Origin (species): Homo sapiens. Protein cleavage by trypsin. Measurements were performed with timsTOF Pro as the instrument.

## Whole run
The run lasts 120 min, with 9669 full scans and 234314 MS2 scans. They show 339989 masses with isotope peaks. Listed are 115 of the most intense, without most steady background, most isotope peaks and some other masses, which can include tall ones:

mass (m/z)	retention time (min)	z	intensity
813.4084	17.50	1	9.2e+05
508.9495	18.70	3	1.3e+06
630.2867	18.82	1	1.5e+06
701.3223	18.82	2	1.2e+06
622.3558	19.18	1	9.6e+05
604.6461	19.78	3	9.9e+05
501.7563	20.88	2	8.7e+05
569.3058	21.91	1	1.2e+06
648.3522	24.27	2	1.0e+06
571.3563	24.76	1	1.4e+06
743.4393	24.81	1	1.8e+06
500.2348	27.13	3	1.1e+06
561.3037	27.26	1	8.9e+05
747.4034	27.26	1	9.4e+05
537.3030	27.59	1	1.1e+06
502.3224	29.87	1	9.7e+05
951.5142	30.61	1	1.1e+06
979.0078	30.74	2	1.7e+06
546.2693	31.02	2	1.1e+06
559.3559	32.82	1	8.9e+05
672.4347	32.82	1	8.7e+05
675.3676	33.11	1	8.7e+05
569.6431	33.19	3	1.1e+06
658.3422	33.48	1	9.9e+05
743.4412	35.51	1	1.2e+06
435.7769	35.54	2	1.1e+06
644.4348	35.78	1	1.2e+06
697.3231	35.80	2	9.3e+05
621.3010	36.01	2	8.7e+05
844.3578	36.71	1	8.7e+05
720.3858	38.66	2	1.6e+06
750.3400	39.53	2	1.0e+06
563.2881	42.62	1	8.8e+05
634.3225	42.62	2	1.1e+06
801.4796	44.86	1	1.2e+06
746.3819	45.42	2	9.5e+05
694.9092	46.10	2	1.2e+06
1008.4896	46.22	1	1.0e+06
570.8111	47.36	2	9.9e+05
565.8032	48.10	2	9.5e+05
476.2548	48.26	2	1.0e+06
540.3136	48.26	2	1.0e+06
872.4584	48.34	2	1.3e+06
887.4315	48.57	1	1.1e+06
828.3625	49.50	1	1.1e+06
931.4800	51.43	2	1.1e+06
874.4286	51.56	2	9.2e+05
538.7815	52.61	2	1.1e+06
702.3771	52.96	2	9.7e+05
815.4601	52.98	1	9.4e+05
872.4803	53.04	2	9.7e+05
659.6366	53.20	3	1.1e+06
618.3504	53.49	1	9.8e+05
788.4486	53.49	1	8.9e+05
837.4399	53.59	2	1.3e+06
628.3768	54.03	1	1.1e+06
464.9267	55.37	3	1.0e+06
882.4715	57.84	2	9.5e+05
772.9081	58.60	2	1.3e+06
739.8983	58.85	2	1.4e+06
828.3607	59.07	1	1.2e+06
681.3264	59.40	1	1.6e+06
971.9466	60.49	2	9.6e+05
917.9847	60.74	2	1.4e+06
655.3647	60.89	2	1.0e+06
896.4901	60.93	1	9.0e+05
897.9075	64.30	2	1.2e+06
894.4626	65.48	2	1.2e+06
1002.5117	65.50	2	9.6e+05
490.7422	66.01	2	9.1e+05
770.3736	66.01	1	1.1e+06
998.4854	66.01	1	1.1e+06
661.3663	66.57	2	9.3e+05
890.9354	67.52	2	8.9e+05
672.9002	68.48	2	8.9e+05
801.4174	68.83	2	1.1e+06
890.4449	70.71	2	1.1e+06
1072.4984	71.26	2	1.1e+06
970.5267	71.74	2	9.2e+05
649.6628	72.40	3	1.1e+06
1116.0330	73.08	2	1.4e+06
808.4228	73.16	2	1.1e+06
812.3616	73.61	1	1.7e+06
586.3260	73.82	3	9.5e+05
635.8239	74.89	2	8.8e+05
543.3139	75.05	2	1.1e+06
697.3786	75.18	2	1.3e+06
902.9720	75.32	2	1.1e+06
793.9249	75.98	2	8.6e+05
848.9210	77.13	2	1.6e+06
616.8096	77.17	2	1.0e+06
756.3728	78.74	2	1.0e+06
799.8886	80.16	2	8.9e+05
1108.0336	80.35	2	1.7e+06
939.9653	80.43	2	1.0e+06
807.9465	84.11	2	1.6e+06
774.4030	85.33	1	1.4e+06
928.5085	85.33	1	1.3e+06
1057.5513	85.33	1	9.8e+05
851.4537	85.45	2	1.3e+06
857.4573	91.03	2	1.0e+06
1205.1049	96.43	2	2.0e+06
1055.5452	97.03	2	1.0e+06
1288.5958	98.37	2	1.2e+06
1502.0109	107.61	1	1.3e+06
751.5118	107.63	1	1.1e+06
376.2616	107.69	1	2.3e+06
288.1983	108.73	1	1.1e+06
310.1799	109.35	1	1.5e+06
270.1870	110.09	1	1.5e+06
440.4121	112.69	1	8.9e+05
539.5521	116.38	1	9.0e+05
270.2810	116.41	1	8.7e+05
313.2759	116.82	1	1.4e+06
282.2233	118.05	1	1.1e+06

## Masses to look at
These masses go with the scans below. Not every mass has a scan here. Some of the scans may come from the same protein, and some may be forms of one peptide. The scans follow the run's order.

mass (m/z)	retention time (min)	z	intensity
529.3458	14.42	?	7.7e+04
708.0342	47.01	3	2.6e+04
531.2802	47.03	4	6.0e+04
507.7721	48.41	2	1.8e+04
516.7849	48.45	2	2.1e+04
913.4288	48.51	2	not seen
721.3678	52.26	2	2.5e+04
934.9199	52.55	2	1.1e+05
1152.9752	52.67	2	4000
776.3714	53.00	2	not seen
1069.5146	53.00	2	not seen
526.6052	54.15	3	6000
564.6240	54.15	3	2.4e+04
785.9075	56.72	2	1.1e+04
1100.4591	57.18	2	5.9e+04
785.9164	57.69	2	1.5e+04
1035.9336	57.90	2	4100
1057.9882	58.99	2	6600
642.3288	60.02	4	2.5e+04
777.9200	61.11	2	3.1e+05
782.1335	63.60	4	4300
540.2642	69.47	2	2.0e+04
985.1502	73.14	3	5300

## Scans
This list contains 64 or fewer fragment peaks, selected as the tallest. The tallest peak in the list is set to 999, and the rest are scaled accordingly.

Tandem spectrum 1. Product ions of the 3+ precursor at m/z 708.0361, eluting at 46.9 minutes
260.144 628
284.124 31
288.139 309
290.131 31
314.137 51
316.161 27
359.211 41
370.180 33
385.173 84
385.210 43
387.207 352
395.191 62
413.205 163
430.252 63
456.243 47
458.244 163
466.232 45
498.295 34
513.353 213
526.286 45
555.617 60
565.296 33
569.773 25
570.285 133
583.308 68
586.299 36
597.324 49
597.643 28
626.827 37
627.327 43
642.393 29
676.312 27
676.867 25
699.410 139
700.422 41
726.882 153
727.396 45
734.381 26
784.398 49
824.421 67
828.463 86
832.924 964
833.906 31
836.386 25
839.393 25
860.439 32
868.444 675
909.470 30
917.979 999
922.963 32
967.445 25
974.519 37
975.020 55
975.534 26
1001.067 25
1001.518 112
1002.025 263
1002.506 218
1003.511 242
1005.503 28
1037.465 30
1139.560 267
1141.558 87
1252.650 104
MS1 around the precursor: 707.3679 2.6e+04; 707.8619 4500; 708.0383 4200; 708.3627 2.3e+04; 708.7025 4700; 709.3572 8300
Sequence: C(pam)IVAPDTVIHC(pam)EGEPIKR [secure]
Peak annotations:
  260.14 a2
  284.12 internal APD
  288.14 b2
  314.14 internal PDT
  359.21 a3
  385.17 internal APDT
  387.21 b3
  413.21 internal PDTV
  430.25 a4
  458.24 b4
  513.35 y4
  526.29 internal PDTVI
  570.29 y9++
  626.83 y10++
  627.33 y10++ isotope
  642.39 y5
  699.41 y6
  726.88 y12++
  784.40 y13++
  824.42 y14-NH3++
  828.46 y7
  832.92 y14++
  868.44 y15++
  909.47 y16-NH3++
  917.98 y16++
  974.52 y17++
  975.02 y17++ isotope
  1002.51 y8
  1003.51 y8 isotope
  1139.56 y9
  1252.65 y10

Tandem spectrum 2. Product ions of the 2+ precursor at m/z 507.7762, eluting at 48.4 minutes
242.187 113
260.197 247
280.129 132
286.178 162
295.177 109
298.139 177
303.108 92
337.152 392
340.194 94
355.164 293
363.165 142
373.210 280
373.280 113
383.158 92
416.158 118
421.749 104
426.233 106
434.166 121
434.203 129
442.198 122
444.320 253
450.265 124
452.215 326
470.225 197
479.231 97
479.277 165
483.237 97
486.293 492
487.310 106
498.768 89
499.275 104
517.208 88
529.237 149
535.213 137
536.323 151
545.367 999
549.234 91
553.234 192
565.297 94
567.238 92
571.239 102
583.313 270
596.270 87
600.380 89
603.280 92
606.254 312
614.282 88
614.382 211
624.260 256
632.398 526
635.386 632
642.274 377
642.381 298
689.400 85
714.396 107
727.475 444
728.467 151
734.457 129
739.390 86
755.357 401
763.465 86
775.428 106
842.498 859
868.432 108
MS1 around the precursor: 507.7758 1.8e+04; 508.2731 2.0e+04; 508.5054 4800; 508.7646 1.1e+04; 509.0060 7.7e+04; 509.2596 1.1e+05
Sequence: GDD(-h2o)LSTAILK [uncertain]; else GDDLS(-h2o)TAILK [outside chance]
Peak annotations, taking the likeliest candidate:
  242.19 y2-H2O
  260.20 y2
  280.13 internal D(-h2o)LS-H2O
  286.18 internal TAI
  298.14 internal D(-h2o)LS
  355.16 a4
  373.21 internal LSTA
  373.28 y3
  383.16 b4
  421.75 y8++
  444.32 y4
  498.77 p-H2O++
  545.37 y5
  553.23 b6-H2O
  571.24 b6
  614.28 a7
  614.38 y6-H2O
  624.26 b7-H2O
  632.40 y6
  642.27 b7
  727.48 y7-H2O
  728.47 y7-NH3
  755.36 b8
  842.50 y8
  868.43 b9

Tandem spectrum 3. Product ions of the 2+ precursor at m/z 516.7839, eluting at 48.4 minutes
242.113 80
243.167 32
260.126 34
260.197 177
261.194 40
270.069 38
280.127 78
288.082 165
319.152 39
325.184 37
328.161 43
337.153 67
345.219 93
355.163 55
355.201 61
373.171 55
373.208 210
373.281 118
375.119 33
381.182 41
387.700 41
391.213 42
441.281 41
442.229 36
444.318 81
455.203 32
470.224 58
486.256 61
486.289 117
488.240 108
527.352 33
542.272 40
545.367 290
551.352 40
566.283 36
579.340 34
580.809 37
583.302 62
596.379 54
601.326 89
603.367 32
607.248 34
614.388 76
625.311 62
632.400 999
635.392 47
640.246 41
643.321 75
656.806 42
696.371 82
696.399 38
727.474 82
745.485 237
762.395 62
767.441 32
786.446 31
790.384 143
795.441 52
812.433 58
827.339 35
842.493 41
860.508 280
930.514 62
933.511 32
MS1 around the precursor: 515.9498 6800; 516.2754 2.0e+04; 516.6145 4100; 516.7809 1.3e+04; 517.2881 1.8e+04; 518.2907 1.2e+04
Sequence: GDDLSTAILK [secure]
Peak annotations:
  242.11 internal STA-H2O
  243.17 y2-NH3
  260.13 internal STA
  260.20 y2
  270.07 b3-H2O
  288.08 b3
  373.21 internal LSTA
  373.28 y3
  444.32 y4
  527.35 y5-H2O
  545.37 y5
  614.39 y6-H2O
  632.40 y6
  727.47 y7-H2O
  745.49 y7
  842.49 y8-H2O
  860.51 y8

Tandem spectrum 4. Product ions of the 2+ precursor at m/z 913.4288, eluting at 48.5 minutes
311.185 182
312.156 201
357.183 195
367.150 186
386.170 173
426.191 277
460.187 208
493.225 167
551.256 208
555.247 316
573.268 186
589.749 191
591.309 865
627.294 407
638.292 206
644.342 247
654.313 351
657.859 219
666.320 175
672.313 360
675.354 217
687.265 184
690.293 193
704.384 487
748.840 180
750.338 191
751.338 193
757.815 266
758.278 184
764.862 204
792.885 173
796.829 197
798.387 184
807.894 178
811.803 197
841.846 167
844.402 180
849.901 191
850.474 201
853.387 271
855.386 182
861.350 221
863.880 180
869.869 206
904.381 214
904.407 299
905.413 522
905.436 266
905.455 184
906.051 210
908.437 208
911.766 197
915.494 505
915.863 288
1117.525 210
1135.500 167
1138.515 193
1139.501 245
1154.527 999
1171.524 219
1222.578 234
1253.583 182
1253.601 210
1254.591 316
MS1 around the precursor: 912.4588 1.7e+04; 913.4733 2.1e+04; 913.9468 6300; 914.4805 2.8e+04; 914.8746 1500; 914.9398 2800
Sequence: ESLNEVGYDDIGGC(pam)RK [favoured]
Peak annotations:
  312.16 b3-H2O
  426.19 b4-H2O
  555.25 b5-H2O
  591.31 y5
  627.29 y11++
  654.31 b6-H2O
  672.31 b6
  704.38 y6
  748.84 y13++
  904.41 p-H2O++
  1154.53 y10
  1253.60 y11

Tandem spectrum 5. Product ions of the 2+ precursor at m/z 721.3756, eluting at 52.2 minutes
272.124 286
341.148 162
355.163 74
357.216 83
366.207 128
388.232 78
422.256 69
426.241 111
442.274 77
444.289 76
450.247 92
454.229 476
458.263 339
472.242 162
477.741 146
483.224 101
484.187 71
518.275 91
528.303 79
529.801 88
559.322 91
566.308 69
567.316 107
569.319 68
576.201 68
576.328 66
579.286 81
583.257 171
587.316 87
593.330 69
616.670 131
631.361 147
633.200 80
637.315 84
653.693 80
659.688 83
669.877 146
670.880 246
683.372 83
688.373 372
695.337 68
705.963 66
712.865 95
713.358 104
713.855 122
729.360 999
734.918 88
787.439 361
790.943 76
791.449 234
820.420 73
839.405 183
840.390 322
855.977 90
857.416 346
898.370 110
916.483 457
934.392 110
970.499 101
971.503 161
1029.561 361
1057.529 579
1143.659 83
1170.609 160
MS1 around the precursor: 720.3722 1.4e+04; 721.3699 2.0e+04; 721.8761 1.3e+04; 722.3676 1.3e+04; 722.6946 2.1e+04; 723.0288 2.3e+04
Sequence: GDVISIQPC(pam)PDVK [secure]
Peak annotations:
  272.12 b3
  454.23 b5-H2O
  458.26 y4
  472.24 b5
  484.19 internal PC(pam)PD
  567.32 b6-H2O
  583.26 internal PC(pam)PDV
  712.87 p-NH3++
  729.36 y6
  839.41 y7-H2O
  840.39 y7-NH3
  857.42 y7
  970.50 y8
  1057.53 y9
  1170.61 y10

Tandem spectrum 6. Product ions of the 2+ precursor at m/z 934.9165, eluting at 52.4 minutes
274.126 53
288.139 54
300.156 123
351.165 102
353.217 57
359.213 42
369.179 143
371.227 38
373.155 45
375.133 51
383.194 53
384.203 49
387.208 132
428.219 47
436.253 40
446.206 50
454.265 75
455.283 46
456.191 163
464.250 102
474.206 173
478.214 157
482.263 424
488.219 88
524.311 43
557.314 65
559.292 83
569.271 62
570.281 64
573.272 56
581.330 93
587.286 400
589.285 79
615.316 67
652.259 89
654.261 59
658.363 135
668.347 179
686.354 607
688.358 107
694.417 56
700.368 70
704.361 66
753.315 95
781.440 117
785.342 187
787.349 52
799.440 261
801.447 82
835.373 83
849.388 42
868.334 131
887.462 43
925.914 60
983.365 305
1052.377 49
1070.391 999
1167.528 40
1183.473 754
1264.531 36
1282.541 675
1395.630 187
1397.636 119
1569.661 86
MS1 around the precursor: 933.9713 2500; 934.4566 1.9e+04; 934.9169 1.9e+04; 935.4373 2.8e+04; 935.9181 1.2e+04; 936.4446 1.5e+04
Sequence: EAVC(pam)IVLSDDTC(pam)SDEK [secure]
Peak annotations:
  288.14 internal C(pam)I
  300.16 b3
  387.21 internal VC(pam)I
  446.21 a4
  456.19 b4-H2O
  474.21 b4
  478.21 y4
  559.29 a5
  569.27 b5-H2O
  587.29 b5
  652.26 y5
  658.36 a6
  668.35 b6-H2O
  686.35 b6
  753.32 y6
  781.44 b7-H2O
  785.34 y13++
  799.44 b7
  868.33 y7
  925.91 p-H2O++
  983.37 y8
  1052.38 y9-H2O
  1070.39 y9
  1183.47 y10
  1264.53 y11-H2O
  1282.54 y11
  1395.63 y12
  1569.66 y13

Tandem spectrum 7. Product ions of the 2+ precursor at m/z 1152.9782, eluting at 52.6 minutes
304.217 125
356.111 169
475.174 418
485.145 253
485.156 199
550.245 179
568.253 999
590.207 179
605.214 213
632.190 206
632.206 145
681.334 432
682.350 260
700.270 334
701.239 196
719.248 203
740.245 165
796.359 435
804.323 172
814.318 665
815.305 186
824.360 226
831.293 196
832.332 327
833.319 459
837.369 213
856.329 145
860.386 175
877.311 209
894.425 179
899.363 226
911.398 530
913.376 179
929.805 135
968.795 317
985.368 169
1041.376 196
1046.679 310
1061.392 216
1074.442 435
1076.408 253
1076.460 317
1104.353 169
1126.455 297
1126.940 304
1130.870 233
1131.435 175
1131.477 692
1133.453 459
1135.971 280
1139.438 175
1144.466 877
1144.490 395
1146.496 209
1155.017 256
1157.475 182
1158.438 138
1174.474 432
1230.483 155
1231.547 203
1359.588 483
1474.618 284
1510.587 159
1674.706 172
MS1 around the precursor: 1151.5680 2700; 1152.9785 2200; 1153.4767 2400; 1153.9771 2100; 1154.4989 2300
Sequence: EDEEESLNEVGYDDIGGC(triox)RK [favoured]
Peak annotations:
  356.11 b3-H2O
  485.16 b4-H2O
  568.25 y5
  632.21 b5
  681.33 y6
  701.24 b6-H2O
  719.25 b6
  796.36 y7
  804.32 a7
  814.32 b7-H2O
  832.33 b7
  837.37 y15++
  911.40 y8
  1074.44 y9
  1131.48 y10
  1144.47 p-NH3++
  1174.47 b10
  1359.59 y12

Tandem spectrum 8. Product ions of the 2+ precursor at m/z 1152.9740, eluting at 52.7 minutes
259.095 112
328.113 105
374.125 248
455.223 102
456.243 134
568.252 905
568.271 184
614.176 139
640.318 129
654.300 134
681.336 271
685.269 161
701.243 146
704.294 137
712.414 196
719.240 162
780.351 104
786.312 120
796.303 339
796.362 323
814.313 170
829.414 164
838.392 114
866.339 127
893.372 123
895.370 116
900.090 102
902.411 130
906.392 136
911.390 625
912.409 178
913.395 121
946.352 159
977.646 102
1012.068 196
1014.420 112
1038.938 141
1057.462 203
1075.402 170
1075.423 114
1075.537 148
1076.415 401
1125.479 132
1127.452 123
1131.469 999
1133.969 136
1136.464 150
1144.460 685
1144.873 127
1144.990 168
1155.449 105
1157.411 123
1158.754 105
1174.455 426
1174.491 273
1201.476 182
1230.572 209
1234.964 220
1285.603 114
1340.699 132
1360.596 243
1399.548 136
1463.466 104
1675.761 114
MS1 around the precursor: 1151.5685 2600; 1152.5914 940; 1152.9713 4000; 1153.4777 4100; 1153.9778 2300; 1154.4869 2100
Sequence: unassigned

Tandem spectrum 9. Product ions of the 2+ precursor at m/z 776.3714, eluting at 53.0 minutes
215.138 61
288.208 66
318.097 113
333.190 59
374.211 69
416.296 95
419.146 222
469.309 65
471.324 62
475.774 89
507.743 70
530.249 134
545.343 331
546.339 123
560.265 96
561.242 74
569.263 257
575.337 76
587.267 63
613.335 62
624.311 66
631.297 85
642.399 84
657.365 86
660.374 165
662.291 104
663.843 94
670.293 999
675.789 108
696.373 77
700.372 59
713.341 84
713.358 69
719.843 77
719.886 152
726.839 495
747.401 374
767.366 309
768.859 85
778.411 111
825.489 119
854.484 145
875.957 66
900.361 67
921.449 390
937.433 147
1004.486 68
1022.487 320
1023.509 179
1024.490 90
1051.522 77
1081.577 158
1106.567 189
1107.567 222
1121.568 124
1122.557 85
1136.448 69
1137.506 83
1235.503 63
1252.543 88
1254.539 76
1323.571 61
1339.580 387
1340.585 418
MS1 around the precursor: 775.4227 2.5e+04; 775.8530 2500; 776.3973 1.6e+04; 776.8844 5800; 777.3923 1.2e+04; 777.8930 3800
Sequence: VLSDDTC(pam)SDEKIR [secure]
Peak annotations:
  288.21 y2
  374.21 y6++
  416.30 y3
  530.25 b5
  545.34 y4
  560.27 y9-H2O++
  569.26 y9++
  631.30 b6
  660.37 y5
  670.29 y11++
  726.84 y12++
  747.40 y6
  767.37 p-H2O++
  921.45 y7
  1004.49 y8-H2O
  1022.49 y8
  1136.45 b10
  1137.51 y9
  1235.50 y10-NH3
  1252.54 y10
  1339.58 y11
  1340.59 y11 isotope

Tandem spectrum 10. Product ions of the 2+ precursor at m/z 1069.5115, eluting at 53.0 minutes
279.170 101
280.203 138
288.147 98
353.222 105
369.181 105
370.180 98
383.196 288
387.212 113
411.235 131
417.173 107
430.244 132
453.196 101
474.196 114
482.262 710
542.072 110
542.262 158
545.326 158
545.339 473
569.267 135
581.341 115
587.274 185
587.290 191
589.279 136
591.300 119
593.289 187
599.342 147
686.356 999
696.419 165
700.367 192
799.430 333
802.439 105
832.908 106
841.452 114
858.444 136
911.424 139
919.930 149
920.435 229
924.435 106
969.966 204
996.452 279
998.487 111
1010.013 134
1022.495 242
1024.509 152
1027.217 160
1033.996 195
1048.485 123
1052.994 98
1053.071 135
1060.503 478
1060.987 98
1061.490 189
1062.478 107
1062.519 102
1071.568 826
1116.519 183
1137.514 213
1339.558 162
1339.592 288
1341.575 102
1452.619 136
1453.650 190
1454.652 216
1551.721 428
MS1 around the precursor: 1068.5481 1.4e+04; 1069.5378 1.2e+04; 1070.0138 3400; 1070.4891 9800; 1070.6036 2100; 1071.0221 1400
Relative to scan 6, this peptide measures about 269.19 Da heavier. Recurring here: scan 6's b4, b5, b6 and b7. Shifted by that mass, divided by the ion's charge: that scan's y6 to 1022.50 (y8 here), y7 to 1137.51 (y9 here), y9 to 1339.59 (y11 here), y11 to 1551.72 (y13 here), y13++ to 919.93 (y15++ here).
Sequence: EAVC(pam)IVLSDDTC(pam)SDEKIR [probable]
Peak annotations:
  474.20 b4
  545.34 y4
  569.27 y9++
  587.29 b5
  686.36 b6
  799.43 b7
  832.91 y14++
  911.42 y15-NH3++
  919.93 y15++
  920.44 y15++ isotope
  1022.50 y8
  1060.50 p-H2O++
  1060.99 p-NH3++
  1061.49 p-NH3++ isotope
  1116.52 b10
  1137.51 y9
  1339.59 y11
  1551.72 y13

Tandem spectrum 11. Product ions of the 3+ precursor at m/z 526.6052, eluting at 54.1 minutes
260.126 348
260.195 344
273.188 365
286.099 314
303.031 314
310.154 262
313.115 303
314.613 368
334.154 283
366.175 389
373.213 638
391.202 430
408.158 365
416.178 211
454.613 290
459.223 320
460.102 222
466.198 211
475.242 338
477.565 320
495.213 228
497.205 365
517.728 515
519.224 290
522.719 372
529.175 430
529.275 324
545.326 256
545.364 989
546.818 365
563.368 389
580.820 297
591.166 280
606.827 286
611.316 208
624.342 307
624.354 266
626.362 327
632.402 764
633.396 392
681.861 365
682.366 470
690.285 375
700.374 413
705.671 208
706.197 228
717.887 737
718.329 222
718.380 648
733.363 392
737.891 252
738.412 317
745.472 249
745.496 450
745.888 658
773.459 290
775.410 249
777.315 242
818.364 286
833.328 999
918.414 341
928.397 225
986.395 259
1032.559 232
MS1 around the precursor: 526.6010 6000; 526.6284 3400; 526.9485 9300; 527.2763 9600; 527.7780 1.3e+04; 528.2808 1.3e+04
Against scan 3, the neutral mass is about 545.24 Da heavier. Recurring here: that scan's y2, y5, y6 and y7. Shifted by that mass: that scan's b3 to 833.33 (b9 here).
Sequence: SGADSKGDDLSTAILK [secure]
Peak annotations:
  260.13 internal STA
  260.20 y2
  273.19 y5++
  313.12 b4-H2O
  408.16 b9-H2O++
  416.18 internal KGDD
  545.36 y5
  580.82 y11++
  624.34 y12++
  632.40 y6
  681.86 y13++
  682.37 y13++ isotope
  745.47 y7
  745.89 y15++
  833.33 b9
  928.40 b10-H2O
  1032.56 y10

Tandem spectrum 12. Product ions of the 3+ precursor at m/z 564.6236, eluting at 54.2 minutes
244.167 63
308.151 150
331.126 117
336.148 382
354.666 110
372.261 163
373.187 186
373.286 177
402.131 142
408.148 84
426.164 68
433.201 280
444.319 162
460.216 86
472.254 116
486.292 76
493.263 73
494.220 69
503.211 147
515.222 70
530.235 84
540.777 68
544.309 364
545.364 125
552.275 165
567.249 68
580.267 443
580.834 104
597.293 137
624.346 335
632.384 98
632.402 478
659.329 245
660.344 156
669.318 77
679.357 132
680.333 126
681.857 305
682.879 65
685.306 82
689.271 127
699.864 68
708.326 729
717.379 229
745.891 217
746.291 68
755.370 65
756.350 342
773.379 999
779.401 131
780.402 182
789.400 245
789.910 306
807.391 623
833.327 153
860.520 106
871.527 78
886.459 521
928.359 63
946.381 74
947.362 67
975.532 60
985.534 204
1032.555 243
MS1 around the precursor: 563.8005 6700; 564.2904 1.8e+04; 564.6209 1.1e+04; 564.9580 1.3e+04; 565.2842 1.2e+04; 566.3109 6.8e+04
Relative to scan 11, this peptide measures about 114.06 Da heavier. The peaks in common include scan 11's y5, y6, y10, y11++, y12++, y13++ and y15++. Shifted by that mass: scan 11's b9 to 947.36 (b10 here).
Sequence: (carb)-ASGADSKGDDLSTAILK [probable]
Peak annotations:
  331.13 internal SGAD
  373.29 y3
  444.32 y4
  545.36 y5
  580.83 y11++
  624.35 y12++
  632.40 y6
  681.86 y13++
  708.33 b15-NH3++
  717.38 y14++
  745.89 y15++
  773.38 b16++
  780.40 y16-H2O++
  789.40 y16++
  860.52 y8
  947.36 b10
  975.53 y9
  1032.56 y10

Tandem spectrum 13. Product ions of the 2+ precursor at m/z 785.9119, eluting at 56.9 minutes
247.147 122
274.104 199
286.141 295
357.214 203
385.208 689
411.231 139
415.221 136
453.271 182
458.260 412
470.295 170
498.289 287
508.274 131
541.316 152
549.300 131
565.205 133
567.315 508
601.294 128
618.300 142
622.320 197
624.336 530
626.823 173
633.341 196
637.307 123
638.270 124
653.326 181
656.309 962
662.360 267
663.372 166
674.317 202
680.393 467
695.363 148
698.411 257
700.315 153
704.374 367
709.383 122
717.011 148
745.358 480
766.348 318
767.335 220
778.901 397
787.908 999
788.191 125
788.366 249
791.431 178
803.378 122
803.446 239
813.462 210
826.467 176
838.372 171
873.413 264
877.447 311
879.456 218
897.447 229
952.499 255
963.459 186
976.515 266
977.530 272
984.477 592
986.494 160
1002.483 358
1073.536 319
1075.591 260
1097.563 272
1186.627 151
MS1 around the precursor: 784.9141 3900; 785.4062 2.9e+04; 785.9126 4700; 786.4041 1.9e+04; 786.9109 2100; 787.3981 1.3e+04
Against scan 5, the neutral mass is about 129.07 Da heavier. Shared peaks include that scan's y4. Shifted by that mass: that scan's y7 to 986.49 (y8 here), y9 to 1186.63 (y10 here).
Sequence: LGDVISIQP(ox)C(pam)PDVK [favoured]
Peak annotations:
  286.14 b3
  357.21 a4
  385.21 b4
  415.22 internal DVIS
  458.26 y4
  470.30 a5
  498.29 b5
  567.32 b6-H2O
  680.39 b7-H2O
  698.41 b7
  745.36 y6
  826.47 b8
  873.41 y7
  986.49 y8
  1073.54 y9
  1186.63 y10

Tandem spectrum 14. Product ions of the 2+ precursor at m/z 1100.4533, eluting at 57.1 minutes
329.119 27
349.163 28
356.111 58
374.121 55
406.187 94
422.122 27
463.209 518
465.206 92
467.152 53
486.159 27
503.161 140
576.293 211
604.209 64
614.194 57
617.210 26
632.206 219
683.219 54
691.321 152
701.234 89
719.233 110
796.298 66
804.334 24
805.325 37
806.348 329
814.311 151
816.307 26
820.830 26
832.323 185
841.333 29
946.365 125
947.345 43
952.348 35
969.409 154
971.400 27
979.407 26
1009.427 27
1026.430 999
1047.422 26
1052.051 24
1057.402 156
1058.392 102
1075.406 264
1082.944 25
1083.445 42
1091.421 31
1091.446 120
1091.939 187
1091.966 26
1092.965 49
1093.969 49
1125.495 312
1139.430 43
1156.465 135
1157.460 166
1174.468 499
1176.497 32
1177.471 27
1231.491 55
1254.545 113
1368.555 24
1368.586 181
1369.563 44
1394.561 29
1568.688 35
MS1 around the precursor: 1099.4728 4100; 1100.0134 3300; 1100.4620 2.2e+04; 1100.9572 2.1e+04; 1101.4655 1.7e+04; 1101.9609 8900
Sequence: EDEEESLNEVGYDDIGGC(pam)R [secure]
Peak annotations:
  349.16 y2
  356.11 b3-H2O
  374.12 b3
  406.19 y3
  463.21 y4
  503.16 b4
  576.29 y5
  604.21 a5
  614.19 b5-H2O
  632.21 b5
  691.32 y6
  701.23 b6-H2O
  719.23 b6
  806.35 y7
  814.31 b7-H2O
  832.32 b7
  946.37 b8
  969.41 y8
  1026.43 y9
  1057.40 b9-H2O
  1058.39 b9-NH3
  1075.41 b9
  1091.45 p-H2O++
  1091.94 p-NH3++
  1125.50 y10
  1156.47 b10-H2O
  1157.46 b10-NH3
  1174.47 b10
  1231.49 b11
  1254.55 y11
  1368.59 y12
  1394.56 b12
  1568.69 y14

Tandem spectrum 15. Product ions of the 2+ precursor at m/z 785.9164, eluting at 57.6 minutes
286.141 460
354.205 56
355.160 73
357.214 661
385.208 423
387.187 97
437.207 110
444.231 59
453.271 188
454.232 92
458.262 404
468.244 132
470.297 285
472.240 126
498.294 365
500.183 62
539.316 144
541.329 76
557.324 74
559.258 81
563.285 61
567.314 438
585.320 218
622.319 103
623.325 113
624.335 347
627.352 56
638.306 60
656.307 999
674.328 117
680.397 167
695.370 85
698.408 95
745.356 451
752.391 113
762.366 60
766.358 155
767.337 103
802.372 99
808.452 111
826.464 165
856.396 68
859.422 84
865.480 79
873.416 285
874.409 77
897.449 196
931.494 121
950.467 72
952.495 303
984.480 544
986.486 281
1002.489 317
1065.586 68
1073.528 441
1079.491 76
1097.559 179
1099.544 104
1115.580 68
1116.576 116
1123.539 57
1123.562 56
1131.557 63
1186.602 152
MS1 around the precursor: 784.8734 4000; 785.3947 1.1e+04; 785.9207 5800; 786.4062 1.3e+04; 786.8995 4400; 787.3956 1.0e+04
Compared with scan 5, this peptide measures about 129.08 Da heavier. Shared peaks include that scan's y4. Shifted by that mass: that scan's y7 to 986.49 (y8 here), y9 to 1186.60 (y10 here).
Sequence: LGDVISIQP(ox)C(pam)PDVK [favoured]
Peak annotations:
  286.14 b3
  357.21 a4
  385.21 b4
  437.21 y7++
  458.26 y4
  470.30 a5
  498.29 b5
  500.18 internal P(ox)C(pam)PD
  567.31 b6-H2O
  585.32 b6
  680.40 b7-H2O
  698.41 b7
  745.36 y6
  808.45 b8-H2O
  826.46 b8
  856.40 y7-NH3
  873.42 y7
  986.49 y8
  1073.53 y9
  1186.60 y10

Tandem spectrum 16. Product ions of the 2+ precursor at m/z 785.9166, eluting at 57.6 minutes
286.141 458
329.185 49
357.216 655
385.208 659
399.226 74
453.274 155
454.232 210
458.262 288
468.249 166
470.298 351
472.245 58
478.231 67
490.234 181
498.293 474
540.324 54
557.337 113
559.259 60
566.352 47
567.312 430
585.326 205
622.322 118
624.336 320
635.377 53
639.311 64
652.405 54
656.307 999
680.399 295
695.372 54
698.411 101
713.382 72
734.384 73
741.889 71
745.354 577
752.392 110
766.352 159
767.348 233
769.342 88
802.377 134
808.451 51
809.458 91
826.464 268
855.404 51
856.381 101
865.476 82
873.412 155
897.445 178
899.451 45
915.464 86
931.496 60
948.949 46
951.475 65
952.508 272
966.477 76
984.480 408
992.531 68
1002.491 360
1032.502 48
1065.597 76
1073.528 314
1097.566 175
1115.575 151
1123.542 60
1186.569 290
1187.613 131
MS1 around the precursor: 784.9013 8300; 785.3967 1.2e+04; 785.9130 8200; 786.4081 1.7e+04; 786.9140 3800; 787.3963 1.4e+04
Sequence: LGDVISIQP(ox)C(pam)PDVK [favoured]
Peak annotations:
  286.14 b3
  329.19 internal SIQ
  357.22 a4
  385.21 b4
  458.26 y4
  470.30 a5
  498.29 b5
  567.31 b6-H2O
  585.33 b6
  680.40 b7-H2O
  698.41 b7
  745.35 y6
  808.45 b8-H2O
  826.46 b8
  855.40 y7-H2O
  856.38 y7-NH3
  873.41 y7
  1073.53 y9

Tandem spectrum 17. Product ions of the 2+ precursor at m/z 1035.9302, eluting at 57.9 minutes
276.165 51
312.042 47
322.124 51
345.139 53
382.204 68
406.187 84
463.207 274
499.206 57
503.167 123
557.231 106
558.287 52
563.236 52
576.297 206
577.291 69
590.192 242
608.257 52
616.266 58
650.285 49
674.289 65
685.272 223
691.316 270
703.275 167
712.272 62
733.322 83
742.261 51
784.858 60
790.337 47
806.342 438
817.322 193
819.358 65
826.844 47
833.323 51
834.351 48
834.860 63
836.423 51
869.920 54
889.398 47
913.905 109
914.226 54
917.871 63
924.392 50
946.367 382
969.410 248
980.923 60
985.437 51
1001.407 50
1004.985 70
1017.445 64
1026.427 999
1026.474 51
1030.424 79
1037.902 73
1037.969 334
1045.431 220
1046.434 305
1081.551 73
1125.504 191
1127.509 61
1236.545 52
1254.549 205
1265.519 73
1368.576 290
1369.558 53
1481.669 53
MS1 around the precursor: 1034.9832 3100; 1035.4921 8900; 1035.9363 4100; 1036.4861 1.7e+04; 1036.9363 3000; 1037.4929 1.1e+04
Against scan 14, the neutral mass is about 129.05 Da lighter. Recurring here: scan 14's y5, y6, y7, y8, y9, y10, y11 and y12. Moved by the same mass: scan 14's b5 to 503.17 (b4 here), b6 to 590.19 (b5 here), b7 to 703.28 (b6 here), b8 to 817.32 (b7 here), b9 to 946.37 (b8 here).
Sequence: DEEESLNEVGYDDIGGC(pam)R [secure]
Peak annotations:
  406.19 y3
  463.21 y4
  503.17 b4
  576.30 y5
  590.19 b5
  674.29 y6-NH3
  685.27 b6-H2O
  691.32 y6
  703.28 b6
  784.86 y14++
  806.34 y7
  817.32 b7
  913.91 y16++
  946.37 b8
  969.41 y8
  1026.43 y9
  1045.43 b9
  1125.50 y10
  1236.55 y11-H2O
  1254.55 y11
  1265.52 b11
  1368.58 y12
  1481.67 y13

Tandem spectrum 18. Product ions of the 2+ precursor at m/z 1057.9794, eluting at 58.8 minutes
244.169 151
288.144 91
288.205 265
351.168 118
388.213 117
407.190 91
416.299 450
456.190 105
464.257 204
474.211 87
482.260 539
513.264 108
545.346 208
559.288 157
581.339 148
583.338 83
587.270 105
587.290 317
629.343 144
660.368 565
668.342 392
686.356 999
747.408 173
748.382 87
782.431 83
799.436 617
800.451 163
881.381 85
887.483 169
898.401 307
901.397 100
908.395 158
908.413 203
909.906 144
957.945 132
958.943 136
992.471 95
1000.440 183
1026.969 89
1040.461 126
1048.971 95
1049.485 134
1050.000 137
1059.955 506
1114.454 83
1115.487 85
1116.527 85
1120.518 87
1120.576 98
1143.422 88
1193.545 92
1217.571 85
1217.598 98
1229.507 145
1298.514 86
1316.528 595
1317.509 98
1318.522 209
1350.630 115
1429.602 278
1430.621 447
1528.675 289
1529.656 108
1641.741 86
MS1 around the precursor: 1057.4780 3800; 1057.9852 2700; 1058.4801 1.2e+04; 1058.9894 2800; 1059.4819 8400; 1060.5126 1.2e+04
Relative to scan 10, the neutral mass is about 23.06 Da lighter. The peaks in common include scan 10's b5, b6, b7, b10 and y4. Moved by the same mass, divided by the ion's charge: scan 10's y9 to 1114.45, y11 to 1316.53, y13 to 1528.68, y15++ to 908.41.
Sequence: EAVC(pam)IVLSDDTC(triox)SDEKIR [probable]
Peak annotations:
  288.21 y2
  416.30 y3
  456.19 b4-H2O
  474.21 b4
  545.35 y4
  559.29 a5
  587.29 b5
  660.37 y5
  668.34 b6-H2O
  686.36 b6
  747.41 y6
  799.44 b7
  881.38 y7-NH3
  898.40 y7
  908.41 y15++
  957.95 y16++
  1048.97 p-H2O++
  1049.49 p-NH3++
  1114.45 y9
  1116.53 b10
  1217.57 b11
  1229.51 y10
  1298.51 y11-H2O
  1316.53 y11
  1429.60 y12
  1528.68 y13
  1641.74 y14

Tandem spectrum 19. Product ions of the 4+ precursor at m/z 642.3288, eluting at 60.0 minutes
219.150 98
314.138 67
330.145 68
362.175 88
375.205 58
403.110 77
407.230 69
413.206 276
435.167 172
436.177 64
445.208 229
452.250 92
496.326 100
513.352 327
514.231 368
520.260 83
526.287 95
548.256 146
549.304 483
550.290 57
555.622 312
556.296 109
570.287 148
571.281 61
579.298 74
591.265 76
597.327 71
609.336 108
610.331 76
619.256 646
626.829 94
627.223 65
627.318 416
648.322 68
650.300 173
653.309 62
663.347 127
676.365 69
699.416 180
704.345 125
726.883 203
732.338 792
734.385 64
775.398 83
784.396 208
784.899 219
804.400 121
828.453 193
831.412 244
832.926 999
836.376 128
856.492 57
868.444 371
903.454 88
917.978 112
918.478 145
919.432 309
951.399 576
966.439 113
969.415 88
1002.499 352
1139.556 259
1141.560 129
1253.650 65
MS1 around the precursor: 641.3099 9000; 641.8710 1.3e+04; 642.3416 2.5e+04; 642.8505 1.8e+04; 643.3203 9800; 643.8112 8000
Compared with scan 1, the neutral mass is about 444.20 Da heavier. The peaks in common include that scan's y9, y9++, y10++, y12++, y13++, y14++, y15++ and y16++. Shifted by that mass: that scan's b2 to 732.34 (b6 here), b3 to 831.41 (b7 here).
Sequence: PSPYC(pam)IVAPDTVIHC(pam)EGEPIKR [secure]
Peak annotations:
  413.21 internal PDTV
  435.17 internal PYC(pam)
  445.21 b4
  496.33 y4-NH3
  513.35 y4
  526.29 internal PDTVI
  548.26 internal PYC(pam)I
  555.62 y14+++
  570.29 y9++
  579.30 y15+++
  591.27 a5
  619.26 b5
  626.83 y10++
  663.35 internal PDTVIH
  676.37 y11++
  699.42 y6
  704.35 a6
  726.88 y12++
  732.34 b6
  775.40 y13-H2O++
  784.40 y13++
  784.90 y13++ isotope
  828.45 y7
  831.41 b7
  832.93 y14++
  868.44 y15++
  917.98 y16++
  918.48 y16++ isotope
  1002.50 y8
  1139.56 y9

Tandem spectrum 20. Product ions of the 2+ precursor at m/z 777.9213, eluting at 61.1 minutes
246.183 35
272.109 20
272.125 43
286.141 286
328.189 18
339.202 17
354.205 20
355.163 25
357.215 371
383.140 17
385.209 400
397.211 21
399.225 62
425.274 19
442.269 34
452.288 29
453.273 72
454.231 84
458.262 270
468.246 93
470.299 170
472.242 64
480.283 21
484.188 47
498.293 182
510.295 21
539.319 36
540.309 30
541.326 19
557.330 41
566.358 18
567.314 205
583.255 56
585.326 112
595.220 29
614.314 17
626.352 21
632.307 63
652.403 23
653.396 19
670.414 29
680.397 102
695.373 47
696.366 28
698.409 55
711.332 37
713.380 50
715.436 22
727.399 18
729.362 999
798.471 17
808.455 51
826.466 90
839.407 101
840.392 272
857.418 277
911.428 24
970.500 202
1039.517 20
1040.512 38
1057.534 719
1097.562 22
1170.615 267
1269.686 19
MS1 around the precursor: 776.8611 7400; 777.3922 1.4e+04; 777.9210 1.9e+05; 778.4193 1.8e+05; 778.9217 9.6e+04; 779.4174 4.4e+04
Against scan 5, the neutral mass is about 113.09 Da heavier. The peaks in common include that scan's y4, y6, y7, y8, y9 and y10. Shifted by that mass: scan 5's b3 to 385.21 (b4 here), b5 to 585.33 (b6 here).
Sequence: LGDVISIQPC(pam)PDVK [secure]
Peak annotations:
  246.18 y2
  272.11 internal PC(pam)
  272.13 internal GDV
  286.14 b3
  328.19 internal DVI
  339.20 internal IQP
  357.22 a4
  385.21 b4
  442.27 internal ISIQ
  458.26 y4
  470.30 a5
  480.28 b5-H2O
  484.19 internal PC(pam)PD
  498.29 b5
  557.33 a6
  567.31 b6-H2O
  583.26 internal PC(pam)PDV
  585.33 b6
  632.31 y5
  670.41 a7
  680.40 b7-H2O
  698.41 b7
  729.36 y6
  798.47 a8
  808.46 b8-H2O
  826.47 b8
  839.41 y7-H2O
  840.39 y7-NH3
  857.42 y7
  970.50 y8
  1039.52 y9-H2O
  1040.51 y9-NH3
  1057.53 y9
  1097.56 b10
  1170.62 y10
  1269.69 y11

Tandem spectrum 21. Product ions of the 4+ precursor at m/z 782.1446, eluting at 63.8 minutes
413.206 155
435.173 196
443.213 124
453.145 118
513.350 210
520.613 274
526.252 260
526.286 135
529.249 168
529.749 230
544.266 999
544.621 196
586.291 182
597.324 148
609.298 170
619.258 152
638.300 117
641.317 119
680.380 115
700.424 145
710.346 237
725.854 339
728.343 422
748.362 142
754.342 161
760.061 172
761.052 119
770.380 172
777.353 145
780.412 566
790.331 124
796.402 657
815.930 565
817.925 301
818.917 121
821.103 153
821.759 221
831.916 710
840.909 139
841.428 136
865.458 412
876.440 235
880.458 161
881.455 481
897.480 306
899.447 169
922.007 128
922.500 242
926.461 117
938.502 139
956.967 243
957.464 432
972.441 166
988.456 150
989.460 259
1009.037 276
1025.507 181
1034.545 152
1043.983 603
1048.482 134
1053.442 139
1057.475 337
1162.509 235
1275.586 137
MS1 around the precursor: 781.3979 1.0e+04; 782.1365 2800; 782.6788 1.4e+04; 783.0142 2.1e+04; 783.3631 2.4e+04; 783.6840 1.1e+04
Sequence: VVETDPSPYC(pam)IVAP(ox)DTVIHC(pam)EGEPIKR [outside chance]; else VVETDPSPYC(pam)IVAPDTVIH(ox)C(pam)EGEPIKR [outside chance]
Peak annotations, taking the likeliest candidate:
  513.35 y4
  526.25 b5-H2O
  544.27 b5
  619.26 internal PSPYC(pam)
  641.32 b6
  710.35 b7-H2O
  728.34 b7
  831.92 y14-H2O++
  840.91 y14++
  876.44 y15++
  988.46 b9
  1162.51 b10
  1275.59 b11

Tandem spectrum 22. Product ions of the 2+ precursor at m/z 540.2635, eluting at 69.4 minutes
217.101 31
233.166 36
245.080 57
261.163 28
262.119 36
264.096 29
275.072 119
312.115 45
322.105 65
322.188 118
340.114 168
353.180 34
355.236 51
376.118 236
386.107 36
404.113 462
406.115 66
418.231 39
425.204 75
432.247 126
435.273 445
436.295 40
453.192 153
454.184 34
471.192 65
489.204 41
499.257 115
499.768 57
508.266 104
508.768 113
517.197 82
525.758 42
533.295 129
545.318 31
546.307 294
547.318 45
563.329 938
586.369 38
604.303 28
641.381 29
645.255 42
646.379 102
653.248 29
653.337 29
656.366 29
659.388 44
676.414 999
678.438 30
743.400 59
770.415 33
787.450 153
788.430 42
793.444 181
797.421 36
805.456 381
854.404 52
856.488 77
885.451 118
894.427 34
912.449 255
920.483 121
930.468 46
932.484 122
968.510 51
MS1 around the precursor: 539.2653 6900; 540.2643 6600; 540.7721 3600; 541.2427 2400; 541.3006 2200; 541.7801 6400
Sequence: (fo)-MDELQLFR [probable]
Peak annotations:
  233.17 internal LF-CO
  261.16 internal LF
  275.07 b2
  322.19 y2
  355.24 internal LQL
  376.12 a3
  404.11 b3
  435.27 y3
  489.20 a4
  517.20 b4
  545.32 y4-H2O
  546.31 y4-NH3
  563.33 y4
  645.26 b5
  659.39 y5-NH3
  676.41 y5
  787.45 y6-H2O
  788.43 y6-NH3
  805.46 y6
  920.48 y7

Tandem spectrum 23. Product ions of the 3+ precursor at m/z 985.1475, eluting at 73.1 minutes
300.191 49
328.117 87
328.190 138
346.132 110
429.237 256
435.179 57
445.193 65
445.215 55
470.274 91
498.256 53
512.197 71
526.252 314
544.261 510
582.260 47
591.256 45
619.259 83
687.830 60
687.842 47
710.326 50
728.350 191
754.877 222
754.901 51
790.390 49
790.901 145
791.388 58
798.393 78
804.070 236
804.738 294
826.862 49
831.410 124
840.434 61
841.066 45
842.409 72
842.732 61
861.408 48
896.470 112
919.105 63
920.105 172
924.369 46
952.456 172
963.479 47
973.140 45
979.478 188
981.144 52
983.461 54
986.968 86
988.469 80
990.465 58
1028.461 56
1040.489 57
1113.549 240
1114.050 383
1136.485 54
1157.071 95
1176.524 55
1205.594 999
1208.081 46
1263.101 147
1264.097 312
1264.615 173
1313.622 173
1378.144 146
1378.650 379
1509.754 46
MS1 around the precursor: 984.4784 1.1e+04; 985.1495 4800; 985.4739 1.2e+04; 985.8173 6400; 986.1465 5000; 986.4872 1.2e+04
Sequence: VVETDPSPYC(pam)IVAPDTVIHC(pam)EGEPIK [probable]
Peak annotations:
  300.19 a3
  328.19 b3
  429.24 b4
  445.19 internal VETD
  526.25 b5-H2O
  544.26 b5
  619.26 internal PSPYC(pam)
  710.33 b7-H2O
  728.35 b7
  754.88 y13++
  790.39 y14++
  831.41 y15-NH3++
  896.47 y16++
  919.11 y24+++
  979.48 p-NH3+++
  983.46 y8
  988.47 b9
  1113.55 y19++
  1114.05 y19++ isotope
  1157.07 y20++
  1205.59 y21++
  1263.10 y22++
  1313.62 y23++
  1378.14 y24++
  1378.65 y24++ isotope

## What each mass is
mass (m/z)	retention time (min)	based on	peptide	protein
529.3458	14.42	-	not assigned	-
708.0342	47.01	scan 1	C(pam)IVAPDTVIHC(pam)EGEPIKR	VCP
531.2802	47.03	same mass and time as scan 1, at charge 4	C(pam)IVAPDTVIHC(pam)EGEPIKR	VCP
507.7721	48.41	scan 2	GDD(-h2o)LSTAILK (only a guess)	VCP, if the peptide is right
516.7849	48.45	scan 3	GDDLSTAILK	VCP
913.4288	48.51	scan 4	ESLNEVGYDDIGGC(pam)RK (uncertain)	VCP, if the peptide is right
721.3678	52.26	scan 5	GDVISIQPC(pam)PDVK	VCP
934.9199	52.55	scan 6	EAVC(pam)IVLSDDTC(pam)SDEK	VCP
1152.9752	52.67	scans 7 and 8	EDEEESLNEVGYDDIGGC(triox)RK (uncertain)	VCP, if the peptide is right
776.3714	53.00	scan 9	VLSDDTC(pam)SDEKIR	VCP
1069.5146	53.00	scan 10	EAVC(pam)IVLSDDTC(pam)SDEKIR	VCP
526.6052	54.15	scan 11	SGADSKGDDLSTAILK	VCP
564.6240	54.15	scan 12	(carb)-ASGADSKGDDLSTAILK	VCP
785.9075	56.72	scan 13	LGDVISIQP(ox)C(pam)PDVK (uncertain)	VCP, if the peptide is right
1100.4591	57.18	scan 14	EDEEESLNEVGYDDIGGC(pam)R	VCP
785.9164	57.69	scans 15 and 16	LGDVISIQP(ox)C(pam)PDVK (uncertain)	VCP, if the peptide is right
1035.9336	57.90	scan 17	DEEESLNEVGYDDIGGC(pam)R	VCP
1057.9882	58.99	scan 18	EAVC(pam)IVLSDDTC(triox)SDEKIR	VCP
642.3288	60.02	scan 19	PSPYC(pam)IVAPDTVIHC(pam)EGEPIKR	VCP
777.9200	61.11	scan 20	LGDVISIQPC(pam)PDVK	VCP
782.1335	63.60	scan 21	VVETDPSPYC(pam)IVAP(ox)DTVIHC(pam)EGEPIKR (only a guess)	VCP, if the peptide is right
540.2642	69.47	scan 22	(fo)-MDELQLFR	VCP
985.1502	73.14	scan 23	VVETDPSPYC(pam)IVAPDTVIHC(pam)EGEPIK	VCP

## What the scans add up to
- Scans 1, 3, 5, 6, 9, 10, 11, 12, 14, 17, 18, 19, 20, 22 and 23: 14 peptides of Transitional endoplasmic reticulum ATPase (VCP, P55072). These scans cover residues 2-18, 46-53, 66-83, 96-109 and 165-210 of its 806 residues. Scans 2, 4, 7, 13, 15, 16 and 21 may belong here too.